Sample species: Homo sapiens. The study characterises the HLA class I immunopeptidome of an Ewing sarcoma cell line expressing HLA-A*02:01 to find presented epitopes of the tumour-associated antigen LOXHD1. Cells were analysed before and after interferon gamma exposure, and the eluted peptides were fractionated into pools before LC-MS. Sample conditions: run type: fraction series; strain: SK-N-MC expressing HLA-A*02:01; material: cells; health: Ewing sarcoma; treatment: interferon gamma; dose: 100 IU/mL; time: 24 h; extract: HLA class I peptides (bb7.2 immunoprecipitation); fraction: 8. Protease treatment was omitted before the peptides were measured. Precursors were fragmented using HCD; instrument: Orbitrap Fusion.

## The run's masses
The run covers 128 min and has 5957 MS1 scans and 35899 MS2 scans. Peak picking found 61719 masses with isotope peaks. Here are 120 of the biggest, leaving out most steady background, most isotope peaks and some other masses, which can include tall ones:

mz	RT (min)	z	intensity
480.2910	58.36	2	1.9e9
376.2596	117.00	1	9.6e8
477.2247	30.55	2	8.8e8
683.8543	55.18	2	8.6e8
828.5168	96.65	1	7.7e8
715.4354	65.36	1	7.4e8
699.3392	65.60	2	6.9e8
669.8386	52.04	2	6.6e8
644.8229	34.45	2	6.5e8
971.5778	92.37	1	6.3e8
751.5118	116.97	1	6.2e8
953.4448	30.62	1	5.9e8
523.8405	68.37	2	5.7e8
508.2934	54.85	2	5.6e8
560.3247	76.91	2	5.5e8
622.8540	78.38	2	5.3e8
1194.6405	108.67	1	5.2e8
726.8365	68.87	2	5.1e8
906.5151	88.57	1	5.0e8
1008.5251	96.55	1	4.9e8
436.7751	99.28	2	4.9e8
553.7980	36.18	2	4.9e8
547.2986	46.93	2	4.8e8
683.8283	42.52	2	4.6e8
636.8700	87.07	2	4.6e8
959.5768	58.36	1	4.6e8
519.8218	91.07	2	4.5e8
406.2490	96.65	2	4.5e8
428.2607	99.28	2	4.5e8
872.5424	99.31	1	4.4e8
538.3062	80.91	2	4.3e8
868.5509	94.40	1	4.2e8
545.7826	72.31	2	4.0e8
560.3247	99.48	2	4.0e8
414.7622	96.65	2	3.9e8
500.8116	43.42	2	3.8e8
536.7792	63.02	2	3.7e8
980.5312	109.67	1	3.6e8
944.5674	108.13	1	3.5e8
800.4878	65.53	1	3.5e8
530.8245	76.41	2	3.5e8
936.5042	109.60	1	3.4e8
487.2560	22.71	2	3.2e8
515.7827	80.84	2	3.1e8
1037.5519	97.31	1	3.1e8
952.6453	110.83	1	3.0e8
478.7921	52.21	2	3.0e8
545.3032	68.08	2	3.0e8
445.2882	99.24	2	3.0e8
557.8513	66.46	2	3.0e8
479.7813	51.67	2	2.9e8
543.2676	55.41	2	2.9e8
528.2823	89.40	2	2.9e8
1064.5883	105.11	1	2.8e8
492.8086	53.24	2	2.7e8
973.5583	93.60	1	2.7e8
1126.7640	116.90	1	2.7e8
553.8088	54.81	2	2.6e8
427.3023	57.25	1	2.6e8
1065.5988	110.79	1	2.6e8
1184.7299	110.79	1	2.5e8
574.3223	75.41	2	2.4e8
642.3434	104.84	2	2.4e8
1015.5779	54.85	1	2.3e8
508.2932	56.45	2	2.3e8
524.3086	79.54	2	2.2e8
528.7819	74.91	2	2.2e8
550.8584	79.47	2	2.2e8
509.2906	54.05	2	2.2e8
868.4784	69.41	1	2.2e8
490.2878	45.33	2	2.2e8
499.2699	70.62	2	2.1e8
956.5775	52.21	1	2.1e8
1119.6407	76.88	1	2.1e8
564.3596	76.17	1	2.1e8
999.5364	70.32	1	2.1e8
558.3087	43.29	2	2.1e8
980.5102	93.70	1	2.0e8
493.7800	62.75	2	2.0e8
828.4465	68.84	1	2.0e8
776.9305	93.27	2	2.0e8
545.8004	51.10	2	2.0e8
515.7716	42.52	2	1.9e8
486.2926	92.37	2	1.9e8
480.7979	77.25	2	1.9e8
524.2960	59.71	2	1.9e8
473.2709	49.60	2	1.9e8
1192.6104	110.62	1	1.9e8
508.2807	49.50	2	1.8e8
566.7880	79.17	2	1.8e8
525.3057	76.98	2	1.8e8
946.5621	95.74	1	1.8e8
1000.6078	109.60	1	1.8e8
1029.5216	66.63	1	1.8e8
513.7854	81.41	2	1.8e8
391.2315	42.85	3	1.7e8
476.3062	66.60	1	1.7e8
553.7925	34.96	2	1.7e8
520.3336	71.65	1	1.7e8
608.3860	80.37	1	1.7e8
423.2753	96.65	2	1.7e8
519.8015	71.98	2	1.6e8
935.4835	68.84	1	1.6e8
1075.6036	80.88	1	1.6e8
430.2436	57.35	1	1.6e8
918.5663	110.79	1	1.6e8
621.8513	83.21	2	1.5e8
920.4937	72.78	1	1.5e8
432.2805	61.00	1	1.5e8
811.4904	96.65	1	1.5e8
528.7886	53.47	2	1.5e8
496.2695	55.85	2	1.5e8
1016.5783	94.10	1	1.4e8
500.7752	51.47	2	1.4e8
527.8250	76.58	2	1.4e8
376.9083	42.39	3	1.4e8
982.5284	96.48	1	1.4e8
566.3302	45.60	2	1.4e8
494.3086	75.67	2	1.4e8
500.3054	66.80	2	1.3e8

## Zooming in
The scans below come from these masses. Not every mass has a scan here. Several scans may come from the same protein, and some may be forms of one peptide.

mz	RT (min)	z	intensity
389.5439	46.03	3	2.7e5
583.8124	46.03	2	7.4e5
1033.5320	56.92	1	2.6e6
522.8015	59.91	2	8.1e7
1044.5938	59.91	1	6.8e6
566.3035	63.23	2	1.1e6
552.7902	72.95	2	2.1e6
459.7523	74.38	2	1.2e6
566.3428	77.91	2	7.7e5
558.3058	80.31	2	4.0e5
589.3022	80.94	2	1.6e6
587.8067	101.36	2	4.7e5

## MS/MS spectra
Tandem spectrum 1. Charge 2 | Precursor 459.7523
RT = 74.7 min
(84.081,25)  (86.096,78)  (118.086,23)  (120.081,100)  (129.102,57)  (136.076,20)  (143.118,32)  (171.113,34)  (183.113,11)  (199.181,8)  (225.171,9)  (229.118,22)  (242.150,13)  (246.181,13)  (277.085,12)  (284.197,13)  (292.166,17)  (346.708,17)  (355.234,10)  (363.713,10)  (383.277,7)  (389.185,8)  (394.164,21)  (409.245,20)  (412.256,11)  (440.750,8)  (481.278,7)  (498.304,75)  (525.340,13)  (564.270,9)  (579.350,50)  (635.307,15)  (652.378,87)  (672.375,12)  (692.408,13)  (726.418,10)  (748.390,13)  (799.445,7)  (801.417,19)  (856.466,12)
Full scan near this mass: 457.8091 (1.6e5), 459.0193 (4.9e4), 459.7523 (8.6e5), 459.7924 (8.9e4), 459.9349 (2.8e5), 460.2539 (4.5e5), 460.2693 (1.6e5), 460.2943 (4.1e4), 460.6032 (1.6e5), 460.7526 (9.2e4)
Likeliest peptide: VAIAGLM(ox)EV
How sure: firm, 99%
Could also be: none found
Explained peaks:
(84.081,25) [?]  (86.096,78) [imm. L/I]  (118.086,23) [y1]  (120.081,100) [?]  (129.102,57) [?]  (136.076,20) [?]  (143.118,32) [a2]  (171.113,34) [b2]  (183.113,11) [?]  (199.181,8) [?]  (225.171,9) [?]  (229.118,22) [y2-H2O]  (242.150,13) [internal-IAG]  (246.181,13) [?]  (277.085,12) [?]  (284.197,13) [b3]  (292.166,17) [?]  (346.708,17) [?]  (355.234,10) [b4]  (363.713,10) [?]  (383.277,7) [?]  (389.185,8) [internal-AGLM(ox)]  (394.164,21) [y3]  (409.245,20) [?]  (412.256,11) [b5]  (440.750,8) [?]  (481.278,7) [?]  (498.304,75) [?]  (525.340,13) [b6]  (564.270,9) [y5]  (579.350,50) [?]  (635.307,15) [y6]  (652.378,87) [?]  (672.375,12) [b7]  (692.408,13) [?]  (726.418,10) [?]  (748.390,13) [y7]  (799.445,7) [?]  (801.417,19) [b8]  (856.466,12) [?]
Another precursor seems to contribute: RLIDPGFGIYKV (3+, m/z 459.93): 246.181 [y2], 383.277 [b3], 409.245 [y3], 498.304 [b4], 579.350 [y5], 652.378 [b6], 726.418 [y6], 799.445 [b7], 856.466 [b8]

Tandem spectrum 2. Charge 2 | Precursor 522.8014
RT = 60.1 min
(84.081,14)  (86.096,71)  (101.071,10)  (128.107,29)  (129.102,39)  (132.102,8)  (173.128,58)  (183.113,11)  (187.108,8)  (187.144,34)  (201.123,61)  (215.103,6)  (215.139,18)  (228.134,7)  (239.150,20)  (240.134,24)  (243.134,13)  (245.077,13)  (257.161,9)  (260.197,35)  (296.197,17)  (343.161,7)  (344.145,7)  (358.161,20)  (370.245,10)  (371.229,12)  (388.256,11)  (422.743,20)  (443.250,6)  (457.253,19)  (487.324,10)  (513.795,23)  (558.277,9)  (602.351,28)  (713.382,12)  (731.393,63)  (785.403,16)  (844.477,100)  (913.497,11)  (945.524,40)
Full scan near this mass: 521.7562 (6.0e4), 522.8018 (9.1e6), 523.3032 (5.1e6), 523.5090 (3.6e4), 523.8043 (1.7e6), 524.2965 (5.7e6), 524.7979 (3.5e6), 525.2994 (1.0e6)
Likeliest peptide: VTIEDVQKL
How sure: firm, 99%
Could also be: none found
Explained peaks:
(84.081,14) [imm. K-NH3]  (86.096,71) [imm. L/I]  (101.071,10) [imm. Q]  (128.107,29) [?]  (129.102,39) [?]  (132.102,8) [y1]  (173.128,58) [a2]  (183.113,11) [b2-H2O]  (187.108,8) [internal-DV-CO]  (187.144,34) [internal-TI-CO]  (201.123,61) [b2]  (215.103,6) [internal-DV]  (215.139,18) [internal-TI]  (228.134,7) [internal-VQ]  (239.150,20) [?]  (240.134,24) [?]  (243.134,13) [internal-IE]  (245.077,13) [internal-ED]  (257.161,9) [internal-QK]  (260.197,35) [y2]  (296.197,17) [b3-H2O]  (343.161,7) [internal-DVQ]  (344.145,7) [internal-EDV]  (358.161,20) [internal-IED]  (370.245,10) [y3-H2O]  (371.229,12) [y3-NH3]  (388.256,11) [y3]  (422.743,20) [y7++]  (443.250,6) [b4]  (457.253,19) [b8++]  (487.324,10) [y4]  (513.795,23) [prec-H2O++]  (558.277,9) [b5]  (602.351,28) [y5]  (713.382,12) [y6-H2O]  (731.393,63) [y6]  (785.403,16) [b7]  (844.477,100) [y7]  (913.497,11) [b8]  (945.524,40) [y8]

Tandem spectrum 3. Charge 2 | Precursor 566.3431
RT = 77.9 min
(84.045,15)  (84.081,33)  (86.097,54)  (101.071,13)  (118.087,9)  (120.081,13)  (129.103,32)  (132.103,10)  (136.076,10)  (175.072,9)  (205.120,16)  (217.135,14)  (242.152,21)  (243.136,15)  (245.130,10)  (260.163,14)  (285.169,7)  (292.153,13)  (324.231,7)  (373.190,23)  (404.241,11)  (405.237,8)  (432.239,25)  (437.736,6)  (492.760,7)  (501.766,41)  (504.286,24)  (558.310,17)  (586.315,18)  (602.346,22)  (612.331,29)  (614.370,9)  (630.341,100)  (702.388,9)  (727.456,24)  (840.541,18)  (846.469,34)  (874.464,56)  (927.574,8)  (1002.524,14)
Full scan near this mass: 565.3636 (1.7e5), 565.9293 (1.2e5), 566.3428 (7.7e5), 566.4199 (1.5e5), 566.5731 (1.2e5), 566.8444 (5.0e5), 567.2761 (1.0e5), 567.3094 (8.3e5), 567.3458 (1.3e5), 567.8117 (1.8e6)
Likeliest peptide: KQFPLIISSV
How sure: firm, 99%
Could also be: none found
Explained peaks:
(84.045,15) [imm. Q-NH3]  (84.081,33) [imm. K-NH3]  (86.097,54) [imm. L/I]  (101.071,13) [imm. Q]  (118.087,9) [y1]  (120.081,13) [imm. F]  (129.103,32) [?]  (132.103,10) [?]  (136.076,10) [?]  (175.072,9) [?]  (205.120,16) [y2]  (217.135,14) [?]  (242.152,21) [?]  (243.136,15) [?]  (245.130,10) [?]  (260.163,14) [?]  (285.169,7) [?]  (292.153,13) [y3]  (324.231,7) [internal-PLI]  (373.190,23) [internal-QFP]  (404.241,11) [?]  (405.237,8) [y4]  (432.239,25) [?]  (437.736,6) [?]  (492.760,7) [?]  (501.766,41) [?]  (504.286,24) [?]  (558.310,17) [?]  (586.315,18) [?]  (602.346,22) [?]  (612.331,29) [?]  (614.370,9) [b5]  (630.341,100) [?]  (702.388,9) [?]  (727.456,24) [b6]  (840.541,18) [b7]  (846.469,34) [?]  (874.464,56) [?]  (927.574,8) [b8]  (1002.524,14) [?]
Another precursor seems to contribute: RQFPTPFQL (2+, m/z 567.31): 132.103 [y1], 260.163 [y2], 285.169 [b2], 432.239 [b3], 504.286 [y4], 630.341 [b5], 702.388 [y6], 874.464 [b7], 1002.524 [b8]

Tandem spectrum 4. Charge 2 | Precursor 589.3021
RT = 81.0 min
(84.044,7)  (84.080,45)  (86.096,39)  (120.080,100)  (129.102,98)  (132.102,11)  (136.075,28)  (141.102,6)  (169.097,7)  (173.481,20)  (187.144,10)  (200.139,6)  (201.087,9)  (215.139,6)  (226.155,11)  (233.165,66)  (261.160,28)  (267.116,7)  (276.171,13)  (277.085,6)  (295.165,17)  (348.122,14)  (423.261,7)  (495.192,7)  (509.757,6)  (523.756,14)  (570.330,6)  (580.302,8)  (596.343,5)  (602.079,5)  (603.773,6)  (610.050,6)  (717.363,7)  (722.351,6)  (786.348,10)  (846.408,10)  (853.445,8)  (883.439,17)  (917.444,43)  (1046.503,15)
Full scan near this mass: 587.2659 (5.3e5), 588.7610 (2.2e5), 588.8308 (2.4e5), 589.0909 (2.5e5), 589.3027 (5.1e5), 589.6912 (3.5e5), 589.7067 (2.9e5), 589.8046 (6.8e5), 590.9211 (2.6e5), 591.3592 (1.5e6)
Likeliest peptide: FLAEM(ox)FKYL
How sure: firm, 99%
Could also be: none found
Explained peaks:
(84.044,7) [imm. E-H2O]  (84.080,45) [imm. K-NH3]  (86.096,39) [imm. L/I]  (120.080,100) [imm. F]  (129.102,98) [?]  (132.102,11) [y1]  (136.075,28) [imm. Y]  (141.102,6) [?]  (169.097,7) [?]  (173.481,20) [?]  (187.144,10) [?]  (200.139,6) [?]  (201.087,9) [internal-AE]  (215.139,6) [?]  (226.155,11) [?]  (233.165,66) [a2]  (261.160,28) [b2]  (267.116,7) [?]  (276.171,13) [internal-FK]  (277.085,6) [internal-EM(ox)]  (295.165,17) [y2]  (348.122,14) [internal-AEM(ox)]  (423.261,7) [y3]  (495.192,7) [internal-AEM(ox)F]  (509.757,6) [?]  (523.756,14) [b8++]  (570.330,6) [y4]  (580.302,8) [prec-H2O++]  (596.343,5) [?]  (602.079,5) [?]  (603.773,6) [?]  (610.050,6) [?]  (717.363,7) [y5]  (722.351,6) [?]  (786.348,10) [?]  (846.408,10) [y6]  (853.445,8) [y7-CH4SO]  (883.439,17) [b7]  (917.444,43) [y7]  (1046.503,15) [b8]

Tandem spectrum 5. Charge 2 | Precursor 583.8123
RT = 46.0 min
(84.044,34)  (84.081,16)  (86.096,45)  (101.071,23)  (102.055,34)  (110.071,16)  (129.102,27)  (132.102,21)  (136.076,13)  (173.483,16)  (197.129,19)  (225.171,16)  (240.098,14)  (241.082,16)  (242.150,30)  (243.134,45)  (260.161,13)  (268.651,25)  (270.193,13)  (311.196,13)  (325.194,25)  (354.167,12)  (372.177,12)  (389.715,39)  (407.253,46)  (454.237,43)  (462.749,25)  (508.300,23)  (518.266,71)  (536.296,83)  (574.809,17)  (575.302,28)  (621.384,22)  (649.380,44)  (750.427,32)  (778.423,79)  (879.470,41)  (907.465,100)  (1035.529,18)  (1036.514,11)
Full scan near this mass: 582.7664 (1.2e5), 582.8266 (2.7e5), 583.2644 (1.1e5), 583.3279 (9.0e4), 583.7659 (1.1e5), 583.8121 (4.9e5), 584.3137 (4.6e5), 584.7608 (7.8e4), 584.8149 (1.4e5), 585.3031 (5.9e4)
Likeliest peptide: RLHELEEQL
How sure: firm, 99%
Could also be: none found
Explained peaks:
(84.044,34) [imm. E-H2O]  (84.081,16) [?]  (86.096,45) [imm. L/I]  (101.071,23) [imm. Q]  (102.055,34) [imm. E]  (110.071,16) [imm. H]  (129.102,27) [?]  (132.102,21) [y1]  (136.076,13) [?]  (173.483,16) [?]  (197.129,19) [?]  (225.171,16) [?]  (240.098,14) [?]  (241.082,16) [?]  (242.150,30) [y2-H2O]  (243.134,45) [y2-NH3]  (260.161,13) [y2]  (268.651,25) [b4++]  (270.193,13) [b2]  (311.196,13) [?]  (325.194,25) [b5++]  (354.167,12) [?]  (372.177,12) [y3-NH3]  (389.715,39) [b6++]  (407.253,46) [b3]  (454.237,43) [b7++]  (462.749,25) [?]  (508.300,23) [a4]  (518.266,71) [b8++]  (536.296,83) [b4]  (574.809,17) [prec-H2O++]  (575.302,28) [prec-NH3++]  (621.384,22) [a5]  (649.380,44) [b5]  (750.427,32) [a6]  (778.423,79) [b6]  (879.470,41) [a7]  (907.465,100) [b7]  (1035.529,18) [b8]  (1036.514,11) [?]

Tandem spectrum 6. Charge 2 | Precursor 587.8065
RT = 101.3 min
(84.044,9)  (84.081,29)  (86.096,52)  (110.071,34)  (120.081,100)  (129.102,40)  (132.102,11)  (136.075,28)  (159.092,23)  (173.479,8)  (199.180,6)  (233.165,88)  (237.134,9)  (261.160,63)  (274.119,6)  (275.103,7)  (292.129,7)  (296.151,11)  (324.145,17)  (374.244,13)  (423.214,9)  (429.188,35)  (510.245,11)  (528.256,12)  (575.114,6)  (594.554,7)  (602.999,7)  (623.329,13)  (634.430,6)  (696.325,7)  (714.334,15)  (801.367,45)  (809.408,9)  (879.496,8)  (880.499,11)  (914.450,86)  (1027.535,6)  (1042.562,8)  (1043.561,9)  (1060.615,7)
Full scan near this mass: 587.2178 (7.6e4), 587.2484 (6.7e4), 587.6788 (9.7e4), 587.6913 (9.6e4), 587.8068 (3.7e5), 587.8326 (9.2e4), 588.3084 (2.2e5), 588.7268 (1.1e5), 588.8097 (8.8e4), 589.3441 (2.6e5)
Likeliest peptide: FLLSWVHWS
How sure: firm, 99%
Could also be: none found
Explained peaks:
(84.044,9) [?]  (84.081,29) [?]  (86.096,52) [imm. L/I]  (110.071,34) [imm. H]  (120.081,100) [imm. F]  (129.102,40) [?]  (132.102,11) [?]  (136.075,28) [?]  (159.092,23) [imm. W]  (173.479,8) [?]  (199.180,6) [?]  (233.165,88) [a2]  (237.134,9) [internal-VH]  (261.160,63) [b2]  (274.119,6) [y2-H2O]  (275.103,7) [?]  (292.129,7) [y2]  (296.151,11) [internal-HW-CO]  (324.145,17) [internal-HW]  (374.244,13) [b3]  (423.214,9) [internal-WVH]  (429.188,35) [y3]  (510.245,11) [y4-H2O]  (528.256,12) [y4]  (575.114,6) [?]  (594.554,7) [?]  (602.999,7) [?]  (623.329,13) [?]  (634.430,6) [?]  (696.325,7) [y5-H2O]  (714.334,15) [y5]  (801.367,45) [y6]  (809.408,9) [?]  (879.496,8) [?]  (880.499,11) [?]  (914.450,86) [y7]  (1027.535,6) [y8]  (1042.562,8) [?]  (1043.561,9) [?]  (1060.615,7) [?]

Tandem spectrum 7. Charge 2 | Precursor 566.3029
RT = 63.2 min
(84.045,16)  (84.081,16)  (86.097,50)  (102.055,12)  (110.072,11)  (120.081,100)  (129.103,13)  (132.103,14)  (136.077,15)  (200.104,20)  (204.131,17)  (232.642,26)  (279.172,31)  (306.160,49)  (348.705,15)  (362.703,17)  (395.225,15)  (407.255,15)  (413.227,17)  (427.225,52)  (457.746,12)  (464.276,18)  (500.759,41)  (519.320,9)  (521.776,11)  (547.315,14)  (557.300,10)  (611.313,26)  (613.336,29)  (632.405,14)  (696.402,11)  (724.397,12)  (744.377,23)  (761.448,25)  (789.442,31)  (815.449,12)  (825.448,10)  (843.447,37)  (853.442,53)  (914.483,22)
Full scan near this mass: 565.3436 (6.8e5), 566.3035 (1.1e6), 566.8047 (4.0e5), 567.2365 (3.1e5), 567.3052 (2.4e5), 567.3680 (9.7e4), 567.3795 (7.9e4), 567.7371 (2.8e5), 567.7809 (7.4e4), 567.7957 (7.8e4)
Likeliest peptide: RLHGM(ox)LEFL
How sure: firm, 99%
Could also be: none found
Explained peaks:
(84.045,16) [imm. E-H2O]  (84.081,16) [?]  (86.097,50) [imm. L/I]  (102.055,12) [imm. E]  (110.072,11) [imm. H]  (120.081,100) [imm. F]  (129.103,13) [?]  (132.103,14) [y1]  (136.077,15) [?]  (200.104,20) [?]  (204.131,17) [?]  (232.642,26) [b4++]  (279.172,31) [y2]  (306.160,49) [b5++]  (348.705,15) [?]  (362.703,17) [b6++]  (395.225,15) [?]  (407.255,15) [b3]  (413.227,17) [?]  (427.225,52) [b7++]  (457.746,12) [?]  (464.276,18) [b4]  (500.759,41) [b8++]  (519.320,9) [?]  (521.776,11) [?]  (547.315,14) [b5-CH4SO]  (557.300,10) [prec-H2O++]  (611.313,26) [b5]  (613.336,29) [?]  (632.405,14) [?]  (696.402,11) [a6]  (724.397,12) [b6]  (744.377,23) [?]  (761.448,25) [?]  (789.442,31) [b7-CH4SO]  (815.449,12) [?]  (825.448,10) [a7]  (843.447,37) [?]  (853.442,53) [b7]  (914.483,22) [?]
Another precursor seems to contribute: RLIDDMVAQA (2+, m/z 566.30): 613.336 [b5], 744.377 [b6], 843.447 [b7], 914.483 [b8]

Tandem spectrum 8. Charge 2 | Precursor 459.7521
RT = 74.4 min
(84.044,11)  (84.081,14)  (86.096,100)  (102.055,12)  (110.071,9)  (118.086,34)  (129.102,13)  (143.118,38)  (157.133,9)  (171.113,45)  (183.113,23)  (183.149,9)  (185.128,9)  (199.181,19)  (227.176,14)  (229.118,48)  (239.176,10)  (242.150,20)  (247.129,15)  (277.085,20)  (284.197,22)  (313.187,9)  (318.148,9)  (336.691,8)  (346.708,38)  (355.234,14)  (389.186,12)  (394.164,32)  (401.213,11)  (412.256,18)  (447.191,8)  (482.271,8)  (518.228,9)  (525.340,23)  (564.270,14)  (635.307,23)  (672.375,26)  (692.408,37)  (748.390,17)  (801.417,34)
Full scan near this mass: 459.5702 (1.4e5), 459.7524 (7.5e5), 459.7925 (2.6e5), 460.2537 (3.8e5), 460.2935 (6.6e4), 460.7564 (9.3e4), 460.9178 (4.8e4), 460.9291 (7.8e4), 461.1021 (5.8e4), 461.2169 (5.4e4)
Same precursor as scan 1 and at about the same time. The peaks in common include scan 1's b6, b7, b8, y1, y3, y5, y6 and y7.
Likeliest peptide: VAIAGLM(ox)EV
How sure: firm, 99%
Could also be: none found
Explained peaks:
(84.044,11) [imm. E-H2O]  (84.081,14) [?]  (86.096,100) [imm. L/I]  (102.055,12) [imm. E]  (110.071,9) [?]  (118.086,34) [y1]  (129.102,13) [?]  (143.118,38) [a2]  (157.133,9) [internal-AI-CO]  (171.113,45) [b2]  (183.113,23) [?]  (183.149,9) [?]  (185.128,9) [internal-AI]  (199.181,19) [?]  (227.176,14) [?]  (229.118,48) [y2-H2O]  (239.176,10) [?]  (242.150,20) [internal-IAG]  (247.129,15) [y2]  (277.085,20) [internal-M(ox)E]  (284.197,22) [b3]  (313.187,9) [internal-AIAG]  (318.148,9) [internal-GLM(ox)]  (336.691,8) [?]  (346.708,38) [?]  (355.234,14) [b4]  (389.186,12) [internal-AGLM(ox)]  (394.164,32) [y3]  (401.213,11) [?]  (412.256,18) [b5]  (447.191,8) [internal-GLM(ox)E]  (482.271,8) [?]  (518.228,9) [?]  (525.340,23) [b6]  (564.270,14) [y5]  (635.307,23) [y6]  (672.375,26) [b7]  (692.408,37) [?]  (748.390,17) [y7]  (801.417,34) [b8]

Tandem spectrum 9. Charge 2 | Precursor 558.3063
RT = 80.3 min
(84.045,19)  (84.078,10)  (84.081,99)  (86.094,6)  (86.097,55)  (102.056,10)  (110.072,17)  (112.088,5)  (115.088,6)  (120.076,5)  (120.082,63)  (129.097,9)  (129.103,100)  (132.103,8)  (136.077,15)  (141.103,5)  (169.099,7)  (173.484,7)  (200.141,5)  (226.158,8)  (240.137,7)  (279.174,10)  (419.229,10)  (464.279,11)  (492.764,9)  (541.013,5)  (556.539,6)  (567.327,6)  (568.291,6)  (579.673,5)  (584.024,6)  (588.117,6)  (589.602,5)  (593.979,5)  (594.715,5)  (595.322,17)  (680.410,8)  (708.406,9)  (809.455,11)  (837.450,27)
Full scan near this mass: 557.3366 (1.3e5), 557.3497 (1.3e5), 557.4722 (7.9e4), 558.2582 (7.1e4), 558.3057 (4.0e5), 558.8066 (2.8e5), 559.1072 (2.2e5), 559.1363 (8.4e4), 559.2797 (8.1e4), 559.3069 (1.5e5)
Against scan 7, this peptide measures about 15.99 Da lighter. Recurring here: scan 7's b4, y1 and y2. Moved by the same mass, divided by the ion's charge: scan 7's b5 to 595.322, b6 to 708.406, b7 to 837.450, b7++ to 419.229, b8++ to 492.764.
Likeliest peptide: RLHGMLEFL
How sure: firm, 99%
Could also be: none found
Explained peaks:
(84.045,19) [imm. E-H2O]  (84.078,10) [?]  (84.081,99) [?]  (86.094,6) [?]  (86.097,55) [imm. L/I]  (102.056,10) [imm. E]  (110.072,17) [imm. H]  (112.088,5) [imm. R-NH3]  (115.088,6) [?]  (120.076,5) [?]  (120.082,63) [imm. F]  (129.097,9) [?]  (129.103,100) [?]  (132.103,8) [y1]  (136.077,15) [?]  (141.103,5) [?]  (169.099,7) [?]  (173.484,7) [?]  (200.141,5) [?]  (226.158,8) [?]  (240.137,7) [?]  (279.174,10) [y2]  (419.229,10) [b7++]  (464.279,11) [b4]  (492.764,9) [b8++]  (541.013,5) [?]  (556.539,6) [?]  (567.327,6) [a5]  (568.291,6) [?]  (579.673,5) [?]  (584.024,6) [?]  (588.117,6) [?]  (589.602,5) [?]  (593.979,5) [?]  (594.715,5) [?]  (595.322,17) [b5]  (680.410,8) [a6]  (708.406,9) [b6]  (809.455,11) [a7]  (837.450,27) [b7]

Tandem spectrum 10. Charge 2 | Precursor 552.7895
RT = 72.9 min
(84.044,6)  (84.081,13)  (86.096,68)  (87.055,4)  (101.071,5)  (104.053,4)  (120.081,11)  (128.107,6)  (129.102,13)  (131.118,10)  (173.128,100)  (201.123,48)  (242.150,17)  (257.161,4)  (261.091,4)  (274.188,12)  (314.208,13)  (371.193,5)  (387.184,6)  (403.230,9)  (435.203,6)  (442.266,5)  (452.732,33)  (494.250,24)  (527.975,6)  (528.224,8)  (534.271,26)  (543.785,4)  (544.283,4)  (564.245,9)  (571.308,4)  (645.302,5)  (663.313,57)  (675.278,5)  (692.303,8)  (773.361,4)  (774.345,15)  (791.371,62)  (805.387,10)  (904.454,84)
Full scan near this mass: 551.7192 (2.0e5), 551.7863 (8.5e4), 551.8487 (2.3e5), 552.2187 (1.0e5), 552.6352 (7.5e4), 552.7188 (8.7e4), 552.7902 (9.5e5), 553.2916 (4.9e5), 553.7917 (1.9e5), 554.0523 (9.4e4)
Likeliest peptide: SILQEMERV
How sure: firm, 99%
Could also be: none found
Explained peaks:
(84.044,6) [imm. E-H2O]  (84.081,13) [?]  (86.096,68) [imm. L/I]  (87.055,4) [?]  (101.071,5) [imm. Q]  (104.053,4) [imm. M]  (120.081,11) [?]  (128.107,6) [?]  (129.102,13) [?]  (131.118,10) [?]  (173.128,100) [a2]  (201.123,48) [b2]  (242.150,17) [internal-LQ]  (257.161,4) [y2-NH3]  (261.091,4) [internal-EM]  (274.188,12) [y2]  (314.208,13) [b3]  (371.193,5) [internal-LQE]  (387.184,6) [y6-H2O++]  (403.230,9) [y3]  (435.203,6) [?]  (442.266,5) [b4]  (452.732,33) [y7++]  (494.250,24) [b8++]  (527.975,6) [?]  (528.224,8) [?]  (534.271,26) [y4]  (543.785,4) [prec-H2O++]  (544.283,4) [prec-H2O++ 13C]  (564.245,9) [?]  (571.308,4) [b5]  (645.302,5) [y5-H2O]  (663.313,57) [y5]  (675.278,5) [?]  (692.303,8) [?]  (773.361,4) [y6-H2O]  (774.345,15) [y6-NH3]  (791.371,62) [y6]  (805.387,10) [?]  (904.454,84) [y7]

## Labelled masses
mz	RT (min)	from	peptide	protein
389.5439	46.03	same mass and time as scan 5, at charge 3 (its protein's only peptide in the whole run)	RLHELEEQL	CCDC120 (rests on one peptide)
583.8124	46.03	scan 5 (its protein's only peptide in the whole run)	RLHELEEQL	CCDC120 (rests on one peptide)
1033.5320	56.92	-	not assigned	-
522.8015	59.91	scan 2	VTIEDVQKL	PSAT1
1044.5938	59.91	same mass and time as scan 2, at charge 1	VTIEDVQKL	PSAT1
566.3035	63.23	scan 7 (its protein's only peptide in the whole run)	RLHGM(ox)LEFL	RFWD3 (rests on one peptide)
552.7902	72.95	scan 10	SILQEMERV	THUMPD2
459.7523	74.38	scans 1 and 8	VAIAGLM(ox)EV	MOV10
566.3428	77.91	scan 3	KQFPLIISSV	THUMPD2
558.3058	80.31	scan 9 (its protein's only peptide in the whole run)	RLHGMLEFL	RFWD3 (rests on one peptide)
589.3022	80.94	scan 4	FLAEM(ox)FKYL	EDEM3
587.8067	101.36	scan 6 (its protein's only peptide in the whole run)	FLLSWVHWS	VEGFA (rests on one peptide)

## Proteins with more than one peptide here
- Scans 3 and 10: 2 peptides of U6 snRNA (guanine-N(2))-methyltransferase THUMPD2 (THUMPD2, Q9BTF0). These scans cover residues 76-85 and 389-397 of its 503 residues.